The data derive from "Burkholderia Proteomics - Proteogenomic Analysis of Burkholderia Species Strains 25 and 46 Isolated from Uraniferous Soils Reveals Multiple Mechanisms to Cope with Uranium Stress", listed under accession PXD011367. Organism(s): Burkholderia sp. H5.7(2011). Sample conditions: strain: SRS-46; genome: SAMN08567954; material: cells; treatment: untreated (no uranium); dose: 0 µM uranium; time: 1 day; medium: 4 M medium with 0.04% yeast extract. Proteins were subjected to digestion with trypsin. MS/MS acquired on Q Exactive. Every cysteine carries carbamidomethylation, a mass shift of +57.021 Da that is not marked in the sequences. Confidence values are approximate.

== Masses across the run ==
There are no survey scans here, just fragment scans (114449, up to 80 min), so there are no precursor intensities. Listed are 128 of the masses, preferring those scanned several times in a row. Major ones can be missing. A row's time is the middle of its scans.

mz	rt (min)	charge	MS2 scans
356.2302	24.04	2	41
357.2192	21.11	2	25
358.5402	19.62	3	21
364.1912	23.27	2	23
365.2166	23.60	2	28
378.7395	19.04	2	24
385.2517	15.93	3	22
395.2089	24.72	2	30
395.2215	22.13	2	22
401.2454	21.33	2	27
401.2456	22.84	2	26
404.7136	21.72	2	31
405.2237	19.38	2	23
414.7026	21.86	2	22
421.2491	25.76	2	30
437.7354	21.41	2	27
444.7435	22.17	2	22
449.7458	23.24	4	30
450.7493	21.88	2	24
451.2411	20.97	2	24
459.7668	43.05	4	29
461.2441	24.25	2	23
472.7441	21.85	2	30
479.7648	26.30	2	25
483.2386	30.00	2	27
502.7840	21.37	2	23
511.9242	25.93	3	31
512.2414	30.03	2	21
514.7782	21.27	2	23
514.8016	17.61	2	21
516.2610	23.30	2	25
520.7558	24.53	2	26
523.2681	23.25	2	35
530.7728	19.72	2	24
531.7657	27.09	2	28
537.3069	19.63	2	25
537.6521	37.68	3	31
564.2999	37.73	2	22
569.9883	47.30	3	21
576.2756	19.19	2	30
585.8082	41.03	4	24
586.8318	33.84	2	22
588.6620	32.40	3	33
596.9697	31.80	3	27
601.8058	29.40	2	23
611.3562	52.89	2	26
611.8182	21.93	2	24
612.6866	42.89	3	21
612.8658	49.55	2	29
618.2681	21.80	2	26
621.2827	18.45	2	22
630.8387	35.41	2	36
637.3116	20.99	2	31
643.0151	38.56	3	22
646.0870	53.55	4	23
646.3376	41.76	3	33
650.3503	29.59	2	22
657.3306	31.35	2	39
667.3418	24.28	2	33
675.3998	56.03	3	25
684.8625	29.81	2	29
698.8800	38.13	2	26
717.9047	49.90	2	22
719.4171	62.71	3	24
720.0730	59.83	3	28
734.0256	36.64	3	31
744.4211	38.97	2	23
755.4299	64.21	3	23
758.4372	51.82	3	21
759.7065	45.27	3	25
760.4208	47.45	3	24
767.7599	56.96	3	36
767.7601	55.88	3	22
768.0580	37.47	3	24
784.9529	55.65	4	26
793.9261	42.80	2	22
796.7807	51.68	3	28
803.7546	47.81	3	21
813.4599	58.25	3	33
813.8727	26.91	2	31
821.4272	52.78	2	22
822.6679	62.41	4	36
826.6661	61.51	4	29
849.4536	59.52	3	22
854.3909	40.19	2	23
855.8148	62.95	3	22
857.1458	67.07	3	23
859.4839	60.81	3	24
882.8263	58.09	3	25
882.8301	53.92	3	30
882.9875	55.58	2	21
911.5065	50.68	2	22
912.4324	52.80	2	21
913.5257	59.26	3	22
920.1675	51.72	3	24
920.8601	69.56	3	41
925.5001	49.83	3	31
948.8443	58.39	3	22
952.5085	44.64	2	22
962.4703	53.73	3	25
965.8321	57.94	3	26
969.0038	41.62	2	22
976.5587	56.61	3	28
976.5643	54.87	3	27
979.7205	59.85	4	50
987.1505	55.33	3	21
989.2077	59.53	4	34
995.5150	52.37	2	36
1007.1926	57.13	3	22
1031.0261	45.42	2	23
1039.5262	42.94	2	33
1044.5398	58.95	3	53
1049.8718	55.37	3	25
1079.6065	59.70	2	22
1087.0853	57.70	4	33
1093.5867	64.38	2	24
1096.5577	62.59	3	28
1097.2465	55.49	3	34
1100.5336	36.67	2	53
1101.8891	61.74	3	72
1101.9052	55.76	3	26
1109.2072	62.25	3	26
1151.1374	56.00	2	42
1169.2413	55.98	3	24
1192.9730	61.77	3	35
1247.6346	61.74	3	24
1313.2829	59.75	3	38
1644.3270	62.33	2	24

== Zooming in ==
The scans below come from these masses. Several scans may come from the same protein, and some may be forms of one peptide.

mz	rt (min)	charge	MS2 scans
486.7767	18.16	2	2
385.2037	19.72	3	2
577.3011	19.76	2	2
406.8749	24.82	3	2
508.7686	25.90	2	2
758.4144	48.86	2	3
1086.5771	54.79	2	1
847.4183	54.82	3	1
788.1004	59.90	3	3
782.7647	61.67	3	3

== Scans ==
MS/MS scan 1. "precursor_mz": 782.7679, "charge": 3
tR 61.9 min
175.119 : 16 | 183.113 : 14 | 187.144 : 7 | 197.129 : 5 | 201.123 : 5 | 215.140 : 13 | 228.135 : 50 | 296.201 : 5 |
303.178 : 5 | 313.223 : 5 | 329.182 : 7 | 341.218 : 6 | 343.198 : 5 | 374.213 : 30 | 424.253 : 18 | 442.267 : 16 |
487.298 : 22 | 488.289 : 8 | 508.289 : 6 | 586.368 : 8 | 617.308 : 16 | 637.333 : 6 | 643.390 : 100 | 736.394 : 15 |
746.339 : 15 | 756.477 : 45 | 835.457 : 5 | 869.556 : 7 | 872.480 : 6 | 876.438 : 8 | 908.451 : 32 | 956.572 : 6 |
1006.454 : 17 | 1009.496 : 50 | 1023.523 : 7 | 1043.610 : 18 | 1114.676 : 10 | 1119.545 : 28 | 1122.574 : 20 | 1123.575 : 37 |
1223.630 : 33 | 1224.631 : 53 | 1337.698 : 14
Proposed sequence: LTDMGVEPYLLASSLLGVLAQR [99%]
Labelled peaks: 175.119 = y1, 303.178 = y2, 374.213 = y3, 487.298 = y4, 586.368 = y5, 643.390 = y6, 756.477 = y7, 869.556 = y8, 956.572 = y9, 1043.610 = y10, 1114.676 = y11, 215.140 = b2, 617.308 = b6, 746.339 = b7, 1006.454 = b9, 1119.545 = b10, 197.129 = b2-H2O, 187.144 = a2, 183.113 = int. SL-H2O, 201.123 = int. SL, 341.218 = int. GVLA

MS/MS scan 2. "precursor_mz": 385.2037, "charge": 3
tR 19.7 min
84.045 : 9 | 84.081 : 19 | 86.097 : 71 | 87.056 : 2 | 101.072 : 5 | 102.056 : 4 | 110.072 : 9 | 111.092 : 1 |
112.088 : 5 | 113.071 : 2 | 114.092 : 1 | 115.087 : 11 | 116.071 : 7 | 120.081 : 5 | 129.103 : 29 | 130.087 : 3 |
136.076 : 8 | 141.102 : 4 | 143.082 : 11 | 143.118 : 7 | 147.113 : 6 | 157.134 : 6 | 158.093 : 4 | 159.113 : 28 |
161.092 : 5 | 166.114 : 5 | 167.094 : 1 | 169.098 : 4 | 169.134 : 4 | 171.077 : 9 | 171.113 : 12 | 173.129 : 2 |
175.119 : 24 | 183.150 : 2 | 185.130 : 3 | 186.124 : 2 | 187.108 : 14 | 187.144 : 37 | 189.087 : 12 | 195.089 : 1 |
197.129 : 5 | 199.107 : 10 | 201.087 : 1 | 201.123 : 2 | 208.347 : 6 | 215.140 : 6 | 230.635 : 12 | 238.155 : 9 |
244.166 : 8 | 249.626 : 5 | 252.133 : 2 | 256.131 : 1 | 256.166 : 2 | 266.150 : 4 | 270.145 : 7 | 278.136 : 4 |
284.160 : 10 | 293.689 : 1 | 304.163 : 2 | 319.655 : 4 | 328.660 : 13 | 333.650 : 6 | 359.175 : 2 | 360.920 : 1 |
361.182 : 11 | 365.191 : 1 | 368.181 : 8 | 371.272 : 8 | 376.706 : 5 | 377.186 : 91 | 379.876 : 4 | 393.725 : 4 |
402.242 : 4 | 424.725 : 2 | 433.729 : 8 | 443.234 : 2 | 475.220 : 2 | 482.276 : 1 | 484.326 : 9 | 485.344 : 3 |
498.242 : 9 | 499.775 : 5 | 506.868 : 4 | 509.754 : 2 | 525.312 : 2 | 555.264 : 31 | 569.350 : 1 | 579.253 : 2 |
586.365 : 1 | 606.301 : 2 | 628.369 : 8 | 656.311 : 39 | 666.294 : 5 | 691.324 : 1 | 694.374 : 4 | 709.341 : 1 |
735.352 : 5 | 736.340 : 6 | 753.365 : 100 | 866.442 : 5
Proposed sequence: VSTLPTGHGER [99%]
Labelled peaks: 175.119 = y1, 304.163 = y2, 361.182 = y3, 498.242 = y4, 249.626 = y4 2+, 555.264 = y5, 278.136 = y5 2+, 656.311 = y6, 328.660 = y6 2+, 753.365 = y7, 377.186 = y7 2+, 866.442 = y8, 433.729 = y8 2+, 187.108 = b2, 158.093 = y1-NH3, 319.655 = y6-H2O 2+, 735.352 = y7-H2O, 736.340 = y7-NH3, 368.181 = y7-H2O 2+, 424.725 = y8-H2O 2+, 169.098 = b2-H2O, 270.145 = b3-H2O, 159.113 = a2, 161.092 = int. ST-CO, 167.094 = int. GH-CO, 171.077 = int. ST-H2O, 171.113 = int. PT-CO, 187.144 = int. TL-CO, 189.087 = int. ST, 195.089 = int. GH, 197.129 = int. TL-H2O, 199.107 = int. PT, 215.140 = int. TL, 256.131 = int. PTG, 579.253 = int. PTGHGE, 84.045 = imm E-H2O, 86.097 = imm L/I, 102.056 = imm E, 110.072 = imm H, 112.088 = imm R-NH3

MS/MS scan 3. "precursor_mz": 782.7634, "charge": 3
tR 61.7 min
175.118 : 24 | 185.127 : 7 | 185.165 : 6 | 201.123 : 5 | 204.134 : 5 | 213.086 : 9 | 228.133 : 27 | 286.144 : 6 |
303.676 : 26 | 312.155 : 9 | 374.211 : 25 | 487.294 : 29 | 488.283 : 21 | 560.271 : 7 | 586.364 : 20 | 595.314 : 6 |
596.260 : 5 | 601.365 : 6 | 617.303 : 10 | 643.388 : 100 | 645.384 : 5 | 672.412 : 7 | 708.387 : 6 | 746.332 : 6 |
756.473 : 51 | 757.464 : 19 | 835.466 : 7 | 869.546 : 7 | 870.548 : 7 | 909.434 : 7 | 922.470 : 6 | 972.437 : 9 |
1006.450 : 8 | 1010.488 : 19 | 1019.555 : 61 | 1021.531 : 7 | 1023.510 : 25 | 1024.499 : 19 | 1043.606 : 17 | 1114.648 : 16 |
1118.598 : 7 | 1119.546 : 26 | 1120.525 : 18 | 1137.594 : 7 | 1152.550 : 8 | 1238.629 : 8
Same precursor as scan 1 and at about the same time. Shared peaks include scan 1's y1, y3, y4, y5, y6, y7, y8 and y10.
Proposed sequence: LTDMGVEPYLLASSLLGVLAQR [99%]
Labelled peaks: 175.118 = y1, 374.211 = y3, 487.294 = y4, 586.364 = y5, 643.388 = y6, 756.473 = y7, 869.546 = y8, 1043.606 = y10, 1114.648 = y11, 617.303 = b6, 746.332 = b7, 1006.450 = b9, 1119.546 = b10, 312.155 = b3-H2O, 185.127 = int. LA, 201.123 = int. SL, 870.548 = y8 13C

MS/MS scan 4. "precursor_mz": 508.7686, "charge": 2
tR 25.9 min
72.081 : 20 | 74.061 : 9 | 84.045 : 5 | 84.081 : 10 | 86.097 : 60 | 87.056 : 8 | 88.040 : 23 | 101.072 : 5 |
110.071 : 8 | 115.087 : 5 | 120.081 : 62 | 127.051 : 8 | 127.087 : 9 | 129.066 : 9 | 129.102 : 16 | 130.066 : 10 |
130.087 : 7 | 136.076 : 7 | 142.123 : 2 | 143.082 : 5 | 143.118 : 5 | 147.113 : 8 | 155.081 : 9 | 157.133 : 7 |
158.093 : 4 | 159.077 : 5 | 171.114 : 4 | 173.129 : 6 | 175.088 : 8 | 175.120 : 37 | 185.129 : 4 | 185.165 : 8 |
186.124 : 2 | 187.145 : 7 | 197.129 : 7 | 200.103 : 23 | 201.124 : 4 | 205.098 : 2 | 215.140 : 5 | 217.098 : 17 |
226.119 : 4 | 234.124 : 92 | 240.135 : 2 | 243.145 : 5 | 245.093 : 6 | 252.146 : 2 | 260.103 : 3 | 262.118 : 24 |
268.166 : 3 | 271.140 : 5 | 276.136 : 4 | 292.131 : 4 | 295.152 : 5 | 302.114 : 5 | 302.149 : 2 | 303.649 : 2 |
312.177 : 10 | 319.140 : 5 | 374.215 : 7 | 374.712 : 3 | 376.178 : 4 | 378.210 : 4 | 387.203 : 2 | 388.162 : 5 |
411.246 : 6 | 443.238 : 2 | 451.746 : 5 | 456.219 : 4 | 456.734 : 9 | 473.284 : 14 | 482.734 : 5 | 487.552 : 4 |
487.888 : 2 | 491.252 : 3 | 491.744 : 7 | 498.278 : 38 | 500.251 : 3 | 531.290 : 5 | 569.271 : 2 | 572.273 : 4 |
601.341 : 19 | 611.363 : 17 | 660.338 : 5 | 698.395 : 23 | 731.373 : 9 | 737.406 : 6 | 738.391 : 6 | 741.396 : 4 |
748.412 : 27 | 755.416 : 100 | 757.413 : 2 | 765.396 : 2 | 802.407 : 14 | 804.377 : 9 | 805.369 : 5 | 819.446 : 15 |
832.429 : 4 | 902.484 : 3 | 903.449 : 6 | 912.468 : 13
Proposed sequence: NFGSISVHR [99%]
Labelled peaks: 175.120 = y1, 312.177 = y2, 411.246 = y3, 498.278 = y4, 611.363 = y5, 698.395 = y6, 755.416 = y7, 378.210 = y7 2+, 902.484 = y8, 451.746 = y8 2+, 262.118 = b2, 319.140 = b3, 158.093 = y1-NH3, 295.152 = y2-NH3, 737.406 = y7-H2O, 738.391 = y7-NH3, 245.093 = b2-NH3, 302.114 = b3-NH3, 388.162 = b4-H2O, 87.056 = a1, 234.124 = a2, 500.251 = precursor-NH3 2+, 173.129 = int. SI-CO, 201.124 = int. SI, 205.098 = int. FG, 292.131 = int. FGS, 72.081 = imm V, 86.097 = imm L/I, 110.071 = imm H, 120.081 = imm F

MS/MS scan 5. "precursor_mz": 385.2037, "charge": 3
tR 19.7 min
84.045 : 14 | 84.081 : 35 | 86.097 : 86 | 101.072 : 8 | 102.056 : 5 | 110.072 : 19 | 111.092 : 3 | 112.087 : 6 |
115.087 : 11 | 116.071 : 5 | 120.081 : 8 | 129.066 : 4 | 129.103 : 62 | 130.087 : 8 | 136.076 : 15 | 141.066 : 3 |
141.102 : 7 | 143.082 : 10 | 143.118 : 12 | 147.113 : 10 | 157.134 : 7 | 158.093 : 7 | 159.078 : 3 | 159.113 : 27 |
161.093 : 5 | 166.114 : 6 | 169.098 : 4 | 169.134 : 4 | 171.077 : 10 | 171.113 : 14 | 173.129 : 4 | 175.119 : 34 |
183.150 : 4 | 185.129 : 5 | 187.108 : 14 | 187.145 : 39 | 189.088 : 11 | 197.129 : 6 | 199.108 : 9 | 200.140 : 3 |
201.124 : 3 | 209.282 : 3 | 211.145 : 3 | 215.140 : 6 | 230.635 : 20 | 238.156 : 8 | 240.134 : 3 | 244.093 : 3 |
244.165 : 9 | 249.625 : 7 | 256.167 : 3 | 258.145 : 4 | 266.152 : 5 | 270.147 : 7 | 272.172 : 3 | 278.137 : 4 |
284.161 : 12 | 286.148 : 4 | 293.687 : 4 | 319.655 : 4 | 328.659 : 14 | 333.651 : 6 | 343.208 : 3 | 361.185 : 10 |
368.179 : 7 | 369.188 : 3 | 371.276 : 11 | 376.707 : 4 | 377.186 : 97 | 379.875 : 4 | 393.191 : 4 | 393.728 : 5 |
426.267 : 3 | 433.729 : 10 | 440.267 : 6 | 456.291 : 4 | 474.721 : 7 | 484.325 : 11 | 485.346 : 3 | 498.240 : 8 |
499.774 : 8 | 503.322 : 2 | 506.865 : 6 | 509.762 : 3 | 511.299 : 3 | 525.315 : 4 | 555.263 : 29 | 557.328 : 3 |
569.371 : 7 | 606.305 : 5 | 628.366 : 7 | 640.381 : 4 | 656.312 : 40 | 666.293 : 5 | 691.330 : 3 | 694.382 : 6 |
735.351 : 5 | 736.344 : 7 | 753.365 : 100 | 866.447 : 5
Same precursor as scan 2 and at about the same time. Recurring here: that scan's y5, y5 2+, y6, y6 2+, y7, y7 2+, y8 and y8 2+.
Proposed sequence: VSTLPTGHGER [99%]
Labelled peaks: 175.119 = y1, 361.185 = y3, 498.240 = y4, 249.625 = y4 2+, 555.263 = y5, 278.137 = y5 2+, 656.312 = y6, 328.659 = y6 2+, 753.365 = y7, 377.186 = y7 2+, 866.447 = y8, 433.729 = y8 2+, 187.108 = b2, 158.093 = y1-NH3, 286.148 = y2-H2O, 319.655 = y6-H2O 2+, 735.351 = y7-H2O, 736.344 = y7-NH3, 368.179 = y7-H2O 2+, 169.098 = b2-H2O, 270.147 = b3-H2O, 159.113 = a2, 141.066 = int. TG-H2O, 159.078 = int. TG, 161.093 = int. ST-CO, 171.077 = int. ST-H2O, 171.113 = int. PT-CO, 183.150 = int. LP-CO, 187.145 = int. TL-CO, 189.088 = int. ST, 197.129 = int. TL-H2O, 199.108 = int. PT, 211.145 = int. LP, 215.140 = int. TL, 393.191 = int. PTGH, 84.045 = imm E-H2O, 86.097 = imm L/I, 102.056 = imm E, 110.072 = imm H, 112.087 = imm R-NH3

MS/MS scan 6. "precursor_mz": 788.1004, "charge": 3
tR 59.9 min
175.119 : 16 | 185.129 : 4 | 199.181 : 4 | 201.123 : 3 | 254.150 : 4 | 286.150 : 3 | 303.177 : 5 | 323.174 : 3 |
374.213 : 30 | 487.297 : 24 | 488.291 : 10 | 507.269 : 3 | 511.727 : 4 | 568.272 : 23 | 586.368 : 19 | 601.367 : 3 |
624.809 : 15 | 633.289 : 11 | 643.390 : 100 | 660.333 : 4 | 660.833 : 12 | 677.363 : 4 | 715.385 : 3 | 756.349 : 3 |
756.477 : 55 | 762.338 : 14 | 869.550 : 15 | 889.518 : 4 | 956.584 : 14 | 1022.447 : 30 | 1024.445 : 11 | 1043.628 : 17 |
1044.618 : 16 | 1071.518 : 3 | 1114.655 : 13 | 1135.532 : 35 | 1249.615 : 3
Against scan 1, this peptide measures about 16.00 Da heavier. The peaks in common include scan 1's y4, y5, y6, y7, y8, y9, y10 and y11. Moved by the same mass: that scan's b7 to 762.338, b9 to 1022.447, b10 to 1135.532.
Proposed sequence: LTDM[+15.9949]GVEPYLLASSLLGVLAQR [99%]
Labelled peaks: 175.119 = y1, 303.177 = y2, 374.213 = y3, 487.297 = y4, 586.368 = y5, 643.390 = y6, 756.477 = y7, 869.550 = y8, 956.584 = y9, 1043.628 = y10, 1114.655 = y11, 633.289 = b6, 762.338 = b7, 1022.447 = b9, 1135.532 = b10, 286.150 = y2-NH3, 185.129 = int. LA, 201.123 = int. SL

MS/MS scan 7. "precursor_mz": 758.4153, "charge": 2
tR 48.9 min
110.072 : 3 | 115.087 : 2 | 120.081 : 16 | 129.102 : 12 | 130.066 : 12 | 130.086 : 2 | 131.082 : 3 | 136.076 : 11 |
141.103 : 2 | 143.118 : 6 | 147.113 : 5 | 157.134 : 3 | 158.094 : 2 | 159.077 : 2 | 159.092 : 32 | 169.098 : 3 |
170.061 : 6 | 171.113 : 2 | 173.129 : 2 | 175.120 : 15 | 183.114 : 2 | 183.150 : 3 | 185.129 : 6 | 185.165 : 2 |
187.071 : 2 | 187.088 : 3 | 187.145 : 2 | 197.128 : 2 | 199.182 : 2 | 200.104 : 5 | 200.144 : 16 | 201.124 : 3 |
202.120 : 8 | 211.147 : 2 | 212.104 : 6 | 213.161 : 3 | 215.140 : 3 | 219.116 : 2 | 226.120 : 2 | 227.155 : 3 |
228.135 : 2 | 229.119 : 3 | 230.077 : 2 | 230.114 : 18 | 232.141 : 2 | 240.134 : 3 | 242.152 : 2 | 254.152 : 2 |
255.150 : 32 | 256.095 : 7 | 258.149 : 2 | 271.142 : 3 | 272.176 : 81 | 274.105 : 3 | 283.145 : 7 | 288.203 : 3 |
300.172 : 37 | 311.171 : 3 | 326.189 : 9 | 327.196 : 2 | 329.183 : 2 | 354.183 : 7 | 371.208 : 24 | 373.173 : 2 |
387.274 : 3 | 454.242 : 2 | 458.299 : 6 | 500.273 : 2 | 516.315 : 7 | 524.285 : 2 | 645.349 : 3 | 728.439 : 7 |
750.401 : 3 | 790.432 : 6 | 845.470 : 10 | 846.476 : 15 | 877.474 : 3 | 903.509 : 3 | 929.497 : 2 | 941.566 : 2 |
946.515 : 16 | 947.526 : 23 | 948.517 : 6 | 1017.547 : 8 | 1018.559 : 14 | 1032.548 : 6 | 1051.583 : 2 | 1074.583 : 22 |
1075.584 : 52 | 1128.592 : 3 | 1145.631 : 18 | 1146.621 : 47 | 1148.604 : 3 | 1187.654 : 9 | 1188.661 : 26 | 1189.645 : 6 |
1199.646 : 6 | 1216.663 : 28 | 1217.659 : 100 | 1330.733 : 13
Proposed sequence: WLAAGATSLEEVLR [99%]
Labelled peaks: 175.120 = y1, 288.203 = y2, 387.274 = y3, 516.315 = y4, 645.349 = y5, 845.470 = y7, 946.515 = y8, 1017.547 = y9, 1074.583 = y10, 1145.631 = y11, 1216.663 = y12, 300.172 = b2, 371.208 = b3, 158.094 = y1-NH3, 929.497 = y8-NH3, 500.273 = y9-H2O 2+, 1128.592 = y11-NH3, 1199.646 = y12-NH3, 272.176 = a2, 200.104 = int. AAG, 212.104 = int. GAT-H2O, 230.114 = int. GAT, 271.142 = int. AAGA, 159.092 = imm W

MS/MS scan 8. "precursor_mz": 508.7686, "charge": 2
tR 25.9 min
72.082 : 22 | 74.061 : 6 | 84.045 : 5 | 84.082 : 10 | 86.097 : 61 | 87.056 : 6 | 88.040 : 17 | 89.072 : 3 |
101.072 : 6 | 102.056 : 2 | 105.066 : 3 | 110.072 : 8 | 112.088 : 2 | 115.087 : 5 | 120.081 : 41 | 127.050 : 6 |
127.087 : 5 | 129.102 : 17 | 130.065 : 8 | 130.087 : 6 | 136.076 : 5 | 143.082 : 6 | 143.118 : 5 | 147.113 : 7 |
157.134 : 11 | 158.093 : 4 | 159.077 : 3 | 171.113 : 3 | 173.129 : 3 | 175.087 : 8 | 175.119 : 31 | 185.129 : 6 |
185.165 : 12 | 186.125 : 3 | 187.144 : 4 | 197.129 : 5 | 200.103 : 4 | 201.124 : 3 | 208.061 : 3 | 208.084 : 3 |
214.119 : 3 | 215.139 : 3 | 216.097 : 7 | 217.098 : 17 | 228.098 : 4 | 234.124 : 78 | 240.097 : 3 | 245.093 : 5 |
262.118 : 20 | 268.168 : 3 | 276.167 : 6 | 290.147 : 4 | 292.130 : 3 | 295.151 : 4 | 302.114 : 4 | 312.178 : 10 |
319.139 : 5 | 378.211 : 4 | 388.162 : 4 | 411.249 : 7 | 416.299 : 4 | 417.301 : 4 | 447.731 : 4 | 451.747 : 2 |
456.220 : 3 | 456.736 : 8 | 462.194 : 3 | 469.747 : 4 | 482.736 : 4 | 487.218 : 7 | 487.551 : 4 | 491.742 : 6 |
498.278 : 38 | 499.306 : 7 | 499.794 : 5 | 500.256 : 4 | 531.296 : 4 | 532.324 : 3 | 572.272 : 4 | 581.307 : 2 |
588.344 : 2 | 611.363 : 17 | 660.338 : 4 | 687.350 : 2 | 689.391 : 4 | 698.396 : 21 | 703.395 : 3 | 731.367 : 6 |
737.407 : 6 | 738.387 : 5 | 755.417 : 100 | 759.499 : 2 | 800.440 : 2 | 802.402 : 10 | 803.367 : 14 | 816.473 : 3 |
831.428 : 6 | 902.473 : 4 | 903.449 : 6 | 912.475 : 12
Same precursor as scan 4 and at about the same time. The peaks in common include scan 4's y3, y4, y5, y6, y7, y7 2+, y8 and y8 2+.
Proposed sequence: NFGSISVHR [99%]
Labelled peaks: 175.119 = y1, 312.178 = y2, 411.249 = y3, 498.278 = y4, 611.363 = y5, 698.396 = y6, 755.417 = y7, 378.211 = y7 2+, 902.473 = y8, 451.747 = y8 2+, 262.118 = b2, 319.139 = b3, 158.093 = y1-NH3, 295.151 = y2-NH3, 737.407 = y7-H2O, 738.387 = y7-NH3, 245.093 = b2-NH3, 302.114 = b3-NH3, 388.162 = b4-H2O, 687.350 = b7-H2O, 87.056 = a1, 234.124 = a2, 500.256 = precursor-NH3 2+, 173.129 = int. SI-CO, 201.124 = int. SI, 292.130 = int. FGS, 72.082 = imm V, 86.097 = imm L/I, 110.072 = imm H, 112.088 = imm R-NH3, 120.081 = imm F

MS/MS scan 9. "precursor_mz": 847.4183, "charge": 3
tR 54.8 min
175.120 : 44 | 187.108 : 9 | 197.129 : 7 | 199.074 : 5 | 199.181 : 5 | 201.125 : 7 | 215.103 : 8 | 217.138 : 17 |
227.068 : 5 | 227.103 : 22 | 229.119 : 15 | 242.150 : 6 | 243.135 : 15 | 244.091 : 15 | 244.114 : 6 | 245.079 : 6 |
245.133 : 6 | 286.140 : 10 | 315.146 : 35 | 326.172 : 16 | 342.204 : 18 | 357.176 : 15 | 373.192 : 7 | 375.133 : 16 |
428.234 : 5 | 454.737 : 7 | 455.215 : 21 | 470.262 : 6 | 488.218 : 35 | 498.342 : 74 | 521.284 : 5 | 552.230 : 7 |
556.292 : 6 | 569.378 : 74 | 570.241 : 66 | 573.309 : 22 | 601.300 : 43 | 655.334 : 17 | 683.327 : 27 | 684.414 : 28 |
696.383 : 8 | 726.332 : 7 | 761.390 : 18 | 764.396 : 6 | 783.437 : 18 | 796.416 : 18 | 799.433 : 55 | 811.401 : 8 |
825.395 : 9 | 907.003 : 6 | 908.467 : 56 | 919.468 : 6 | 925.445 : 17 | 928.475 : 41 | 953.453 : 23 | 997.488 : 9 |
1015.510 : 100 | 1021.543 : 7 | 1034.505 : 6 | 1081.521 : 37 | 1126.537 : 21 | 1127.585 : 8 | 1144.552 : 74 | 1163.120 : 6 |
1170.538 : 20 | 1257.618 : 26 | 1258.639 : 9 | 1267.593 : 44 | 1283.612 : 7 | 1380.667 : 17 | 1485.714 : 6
Proposed sequence: LMQDIPEVEDLLESEDDAPIIR [99%]
Labelled peaks: 175.120 = y1, 498.342 = y4, 569.378 = y5, 799.433 = y7, 928.475 = y8, 1015.510 = y9, 1144.552 = y10, 245.133 = b2, 373.192 = b3, 488.218 = b4, 601.300 = b5, 1170.538 = b10, 1283.612 = b11, 997.488 = y9-H2O, 1126.537 = y10-H2O, 217.138 = a2, 573.309 = a5, 201.125 = int. DI-CO, 227.068 = int. ED-H2O, 227.103 = int. PE, 229.119 = int. DI, 243.135 = int. LE, 244.091 = int. QD, 245.079 = int. ED, 326.172 = int. DIP, 342.204 = int. DLL, 357.176 = int. QDI, 375.133 = int. MQD, 455.215 = int. DIPE, 570.241 = int. PEVED, 683.327 = int. PEVEDL

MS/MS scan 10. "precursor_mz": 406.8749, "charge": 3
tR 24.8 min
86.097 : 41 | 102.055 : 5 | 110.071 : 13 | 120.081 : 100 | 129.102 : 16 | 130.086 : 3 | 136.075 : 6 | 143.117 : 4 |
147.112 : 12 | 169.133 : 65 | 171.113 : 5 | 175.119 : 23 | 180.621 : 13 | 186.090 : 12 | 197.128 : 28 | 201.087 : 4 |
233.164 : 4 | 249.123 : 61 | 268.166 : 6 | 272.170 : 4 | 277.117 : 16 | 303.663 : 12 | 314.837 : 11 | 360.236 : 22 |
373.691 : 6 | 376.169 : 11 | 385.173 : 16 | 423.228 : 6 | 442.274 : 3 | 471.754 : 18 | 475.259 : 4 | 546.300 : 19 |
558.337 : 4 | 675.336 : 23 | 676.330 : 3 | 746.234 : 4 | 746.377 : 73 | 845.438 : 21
Proposed sequence: FEPVAEADGKR [99%]
Labelled peaks: 175.119 = y1, 360.236 = y3, 180.621 = y3 2+, 475.259 = y4, 546.300 = y5, 675.336 = y6, 746.377 = y7, 373.691 = y7 2+, 845.438 = y8, 423.228 = y8 2+, 471.754 = y9 2+, 314.837 = y9 3+, 277.117 = b2, 249.123 = a2, 143.117 = int. VA-CO, 169.133 = int. PV-CO, 171.113 = int. VA, 197.128 = int. PV, 201.087 = int. AE, 268.166 = int. PVA, 102.055 = imm E, 120.081 = imm F

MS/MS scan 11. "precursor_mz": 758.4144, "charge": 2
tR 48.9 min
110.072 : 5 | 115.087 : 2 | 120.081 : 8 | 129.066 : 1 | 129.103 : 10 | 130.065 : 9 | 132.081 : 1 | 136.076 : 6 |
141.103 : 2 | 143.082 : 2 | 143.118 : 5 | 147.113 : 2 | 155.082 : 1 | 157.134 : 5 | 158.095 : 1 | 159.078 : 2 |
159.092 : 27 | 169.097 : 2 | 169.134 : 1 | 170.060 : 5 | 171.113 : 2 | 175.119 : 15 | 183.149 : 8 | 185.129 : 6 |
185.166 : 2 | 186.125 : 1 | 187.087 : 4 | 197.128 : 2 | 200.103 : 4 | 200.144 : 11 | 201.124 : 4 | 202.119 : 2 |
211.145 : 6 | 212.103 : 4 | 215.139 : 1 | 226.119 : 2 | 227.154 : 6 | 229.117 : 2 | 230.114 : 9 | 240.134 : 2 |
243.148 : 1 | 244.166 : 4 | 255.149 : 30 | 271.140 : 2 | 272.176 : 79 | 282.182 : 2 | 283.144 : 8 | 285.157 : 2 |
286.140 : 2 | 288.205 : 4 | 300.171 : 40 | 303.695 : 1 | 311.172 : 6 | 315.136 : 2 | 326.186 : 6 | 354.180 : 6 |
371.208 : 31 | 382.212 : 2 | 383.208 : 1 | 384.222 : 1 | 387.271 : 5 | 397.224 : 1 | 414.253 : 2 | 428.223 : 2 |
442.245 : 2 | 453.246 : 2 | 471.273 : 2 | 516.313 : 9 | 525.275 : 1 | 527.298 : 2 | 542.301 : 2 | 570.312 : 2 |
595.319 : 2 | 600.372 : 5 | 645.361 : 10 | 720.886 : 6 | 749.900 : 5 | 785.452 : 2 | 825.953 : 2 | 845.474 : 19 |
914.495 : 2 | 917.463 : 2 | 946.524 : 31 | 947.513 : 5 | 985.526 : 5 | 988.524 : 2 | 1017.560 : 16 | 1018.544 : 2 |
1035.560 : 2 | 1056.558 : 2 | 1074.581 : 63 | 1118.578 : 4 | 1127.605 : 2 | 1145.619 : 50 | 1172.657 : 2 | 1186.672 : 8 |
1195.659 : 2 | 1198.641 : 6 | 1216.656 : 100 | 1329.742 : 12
Same precursor as scan 7 and at about the same time. Recurring here: that scan's y4, y5, y7, y8, y9, y10, y11 and y12.
Proposed sequence: WLAAGATSLEEVLR [99%]
Labelled peaks: 175.119 = y1, 288.205 = y2, 387.271 = y3, 516.313 = y4, 645.361 = y5, 845.474 = y7, 946.524 = y8, 1017.560 = y9, 1074.581 = y10, 1145.619 = y11, 1216.656 = y12, 1329.742 = y13, 300.171 = b2, 371.208 = b3, 442.245 = b4, 158.095 = y1-NH3, 1127.605 = y11-H2O, 1198.641 = y12-H2O, 272.176 = a2, 414.253 = a4, 749.900 = precursor-NH3 2+, 115.087 = int. AA-CO, 129.066 = int. AG, 143.082 = int. AA, 157.134 = int. LA-CO, 185.129 = int. LA, 200.103 = int. AAG, 201.124 = int. SL, 212.103 = int. GAT-H2O, 229.117 = int. EV, 230.114 = int. GAT, 271.140 = int. AAGA, 159.092 = imm W

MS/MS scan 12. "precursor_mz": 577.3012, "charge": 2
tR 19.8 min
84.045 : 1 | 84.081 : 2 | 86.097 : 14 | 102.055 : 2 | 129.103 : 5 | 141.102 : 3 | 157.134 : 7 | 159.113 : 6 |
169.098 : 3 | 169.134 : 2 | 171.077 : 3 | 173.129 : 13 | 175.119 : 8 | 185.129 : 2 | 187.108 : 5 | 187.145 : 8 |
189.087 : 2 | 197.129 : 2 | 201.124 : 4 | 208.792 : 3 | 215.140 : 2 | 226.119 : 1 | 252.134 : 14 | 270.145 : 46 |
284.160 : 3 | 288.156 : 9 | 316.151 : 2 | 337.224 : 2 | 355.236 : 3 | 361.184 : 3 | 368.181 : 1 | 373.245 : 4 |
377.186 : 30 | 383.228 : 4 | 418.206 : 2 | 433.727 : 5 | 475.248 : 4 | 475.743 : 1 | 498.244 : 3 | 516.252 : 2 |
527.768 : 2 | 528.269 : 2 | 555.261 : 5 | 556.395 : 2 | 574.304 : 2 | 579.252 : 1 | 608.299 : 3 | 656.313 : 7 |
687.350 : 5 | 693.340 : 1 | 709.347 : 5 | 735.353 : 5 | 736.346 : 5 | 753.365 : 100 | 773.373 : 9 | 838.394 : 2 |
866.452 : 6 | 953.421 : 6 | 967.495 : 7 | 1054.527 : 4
Same neutral mass as scan 2, at another charge and at about the same time. The peaks in common include that scan's y3, y4, y5, y6, y7, y7 2+, y8 and y8 2+.
Proposed sequence: VSTLPTGHGER [99%]
Labelled peaks: 175.119 = y1, 361.184 = y3, 498.244 = y4, 555.261 = y5, 656.313 = y6, 753.365 = y7, 377.186 = y7 2+, 866.452 = y8, 433.727 = y8 2+, 967.495 = y9, 1054.527 = y10, 527.768 = y10 2+, 187.108 = b2, 288.156 = b3, 735.353 = y7-H2O, 736.346 = y7-NH3, 368.181 = y7-H2O 2+, 475.248 = y9-H2O 2+, 475.743 = y9-NH3 2+, 169.098 = b2-H2O, 270.145 = b3-H2O, 383.228 = b4-H2O, 159.113 = a2, 171.077 = int. ST-H2O, 187.145 = int. TL-CO, 189.087 = int. ST, 197.129 = int. TL-H2O, 215.140 = int. TL, 579.252 = int. PTGHGE, 84.045 = imm E-H2O, 86.097 = imm L/I, 102.055 = imm E, 528.269 = y10 2+ 13C

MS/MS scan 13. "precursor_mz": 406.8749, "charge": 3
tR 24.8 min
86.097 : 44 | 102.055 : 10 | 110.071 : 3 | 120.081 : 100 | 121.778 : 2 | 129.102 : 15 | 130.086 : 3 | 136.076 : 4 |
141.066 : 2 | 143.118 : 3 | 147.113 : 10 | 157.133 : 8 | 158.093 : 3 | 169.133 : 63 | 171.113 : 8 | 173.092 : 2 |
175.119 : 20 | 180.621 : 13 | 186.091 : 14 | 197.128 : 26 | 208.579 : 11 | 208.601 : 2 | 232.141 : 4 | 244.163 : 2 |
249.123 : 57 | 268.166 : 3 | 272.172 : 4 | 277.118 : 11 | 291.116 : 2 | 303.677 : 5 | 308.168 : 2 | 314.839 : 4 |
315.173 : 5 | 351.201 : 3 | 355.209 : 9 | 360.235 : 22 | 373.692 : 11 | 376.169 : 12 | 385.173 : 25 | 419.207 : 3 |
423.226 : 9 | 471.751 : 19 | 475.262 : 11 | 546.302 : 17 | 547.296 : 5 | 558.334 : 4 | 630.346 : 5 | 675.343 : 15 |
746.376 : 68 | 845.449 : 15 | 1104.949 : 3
Same precursor as scan 10 and at about the same time. The peaks in common include scan 10's y5, y6, y7, y7 2+, y8, y8 2+, y9 2+ and y9 3+.
Proposed sequence: FEPVAEADGKR [99%]
Labelled peaks: 175.119 = y1, 360.235 = y3, 180.621 = y3 2+, 475.262 = y4, 546.302 = y5, 675.343 = y6, 746.376 = y7, 373.692 = y7 2+, 845.449 = y8, 423.226 = y8 2+, 471.751 = y9 2+, 314.839 = y9 3+, 277.118 = b2, 158.093 = y1-NH3, 249.123 = a2, 143.118 = int. VA-CO, 169.133 = int. PV-CO, 171.113 = int. VA, 197.128 = int. PV, 268.166 = int. PVA, 102.055 = imm E, 120.081 = imm F

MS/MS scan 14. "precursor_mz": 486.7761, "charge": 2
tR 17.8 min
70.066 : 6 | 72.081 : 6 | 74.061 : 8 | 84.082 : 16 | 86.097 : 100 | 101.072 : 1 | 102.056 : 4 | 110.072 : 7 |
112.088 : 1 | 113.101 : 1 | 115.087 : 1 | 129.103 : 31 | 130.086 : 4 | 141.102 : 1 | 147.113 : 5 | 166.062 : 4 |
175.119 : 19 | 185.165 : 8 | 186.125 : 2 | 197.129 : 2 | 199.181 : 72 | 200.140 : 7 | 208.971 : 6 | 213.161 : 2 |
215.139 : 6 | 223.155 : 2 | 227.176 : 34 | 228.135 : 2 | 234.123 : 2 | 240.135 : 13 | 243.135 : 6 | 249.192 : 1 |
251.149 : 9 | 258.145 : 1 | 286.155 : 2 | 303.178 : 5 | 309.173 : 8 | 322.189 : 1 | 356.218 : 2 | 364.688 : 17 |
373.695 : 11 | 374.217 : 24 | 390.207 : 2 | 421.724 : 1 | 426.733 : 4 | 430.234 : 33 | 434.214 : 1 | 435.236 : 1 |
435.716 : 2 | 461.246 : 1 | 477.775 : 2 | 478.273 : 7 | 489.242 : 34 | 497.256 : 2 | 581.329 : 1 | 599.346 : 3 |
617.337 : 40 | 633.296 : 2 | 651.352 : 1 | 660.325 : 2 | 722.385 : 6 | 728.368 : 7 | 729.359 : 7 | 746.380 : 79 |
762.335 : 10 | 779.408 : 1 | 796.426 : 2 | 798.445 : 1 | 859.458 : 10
Proposed sequence: LLEKDAQR [99%]
Labelled peaks: 175.119 = y1, 303.178 = y2, 374.217 = y3, 489.242 = y4, 617.337 = y5, 309.173 = y5 2+, 746.380 = y6, 373.695 = y6 2+, 859.458 = y7, 430.234 = y7 2+, 227.176 = b2, 356.218 = b3, 599.346 = b5, 798.445 = b7, 286.155 = y2-NH3, 728.368 = y6-H2O, 729.359 = y6-NH3, 364.688 = y6-H2O 2+, 421.724 = y7-NH3 2+, 581.329 = b5-H2O, 199.181 = a2, 477.775 = precursor-H2O 2+, 215.139 = int. LE-CO, 240.135 = int. EK-H2O, 243.135 = int. LE, 258.145 = int. EK, 84.082 = imm K-NH3, 86.097 = imm L/I, 101.072 = imm Q, 102.056 = imm E, 112.088 = imm R-NH3

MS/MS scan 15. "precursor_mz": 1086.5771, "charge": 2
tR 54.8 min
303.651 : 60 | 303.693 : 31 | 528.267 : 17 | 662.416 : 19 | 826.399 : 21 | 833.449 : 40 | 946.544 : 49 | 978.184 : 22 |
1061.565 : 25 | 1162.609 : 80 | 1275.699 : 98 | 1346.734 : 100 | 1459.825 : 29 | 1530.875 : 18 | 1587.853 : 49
Proposed sequence: AAAADGQGALALTDLGNAFGLVR [90%]
Labelled peaks: 833.449 = y8, 946.544 = y9, 1061.565 = y10, 1162.609 = y11, 1275.699 = y12, 1346.734 = y13, 1459.825 = y14, 1530.875 = y15, 1587.853 = y16, 826.399 = b10

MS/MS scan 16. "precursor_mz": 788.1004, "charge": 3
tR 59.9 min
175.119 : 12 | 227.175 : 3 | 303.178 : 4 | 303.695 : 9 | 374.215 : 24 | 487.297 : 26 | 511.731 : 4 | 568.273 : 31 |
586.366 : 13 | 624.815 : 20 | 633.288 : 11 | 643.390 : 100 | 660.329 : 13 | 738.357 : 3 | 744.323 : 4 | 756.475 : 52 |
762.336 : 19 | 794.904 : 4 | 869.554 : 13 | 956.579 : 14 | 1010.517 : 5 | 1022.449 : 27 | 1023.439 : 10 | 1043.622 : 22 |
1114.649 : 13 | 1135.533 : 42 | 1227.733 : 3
Same precursor as scan 6 and at about the same time. Shared peaks include that scan's y4, y5, y6, y7, y8, y9, y10 and y11.
Proposed sequence: LTDM[+15.9949]GVEPYLLASSLLGVLAQR [99%]
Labelled peaks: 175.119 = y1, 303.178 = y2, 374.215 = y3, 487.297 = y4, 586.366 = y5, 643.390 = y6, 756.475 = y7, 869.554 = y8, 956.579 = y9, 1043.622 = y10, 1114.649 = y11, 1227.733 = y12, 633.288 = b6, 762.336 = b7, 1022.449 = b9, 1135.533 = b10, 744.323 = b7-H2O, 227.175 = int. LL

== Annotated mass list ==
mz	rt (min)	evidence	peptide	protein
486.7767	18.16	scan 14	LLEKDAQR	Type II secretion system protein E (A0A0J5WKA1)
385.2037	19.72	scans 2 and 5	VSTLPTGHGER	Type II secretion system protein E (A0A0J5WKA1)
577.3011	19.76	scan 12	VSTLPTGHGER	Type II secretion system protein E (A0A0J5WKA1)
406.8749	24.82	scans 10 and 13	FEPVAEADGKR	DNA polymerase III subunit alpha (A0AB74D5G7)
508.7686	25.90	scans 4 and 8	NFGSISVHR	Type II secretion system protein E (A0A0J5WKA1)
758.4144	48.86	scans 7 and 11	WLAAGATSLEEVLR	Type II secretion system protein E (A0A0J5WKA1)
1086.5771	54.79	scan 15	AAAADGQGALALTDLGNAFGLVR	DNA polymerase III subunit alpha (A0AB74D5G7)
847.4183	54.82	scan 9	LMQDIPEVEDLLESEDDAPIIR	Type II secretion system protein E (A0A0J5WKA1)
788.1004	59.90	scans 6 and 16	LTDM[+15.9949]GVEPYLLASSLLGVLAQR	Type II secretion system protein E (A0A0J5WKA1)
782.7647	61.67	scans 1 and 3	LTDMGVEPYLLASSLLGVLAQR	Type II secretion system protein E (A0A0J5WKA1)

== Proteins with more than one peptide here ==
- Scans 1, 2, 3, 4, 5, 6, 7, 8, 9, 11, 12, 14 and 16: 6 peptides of Type II secretion system protein E (VL15_19655, A0A0J5WKA1, Burkholderia cepacia). These scans cover residues 67-75, 112-133, 219-229, 234-241, 378-399 and 481-494 of its 499 residues.
- Scans 10, 13 and 15: 2 peptides of DNA polymerase III subunit alpha (DF015_18430, A0AB74D5G7, Burkholderia ubonensis). These scans cover residues 30-52 and 818-828 of its 1177 residues.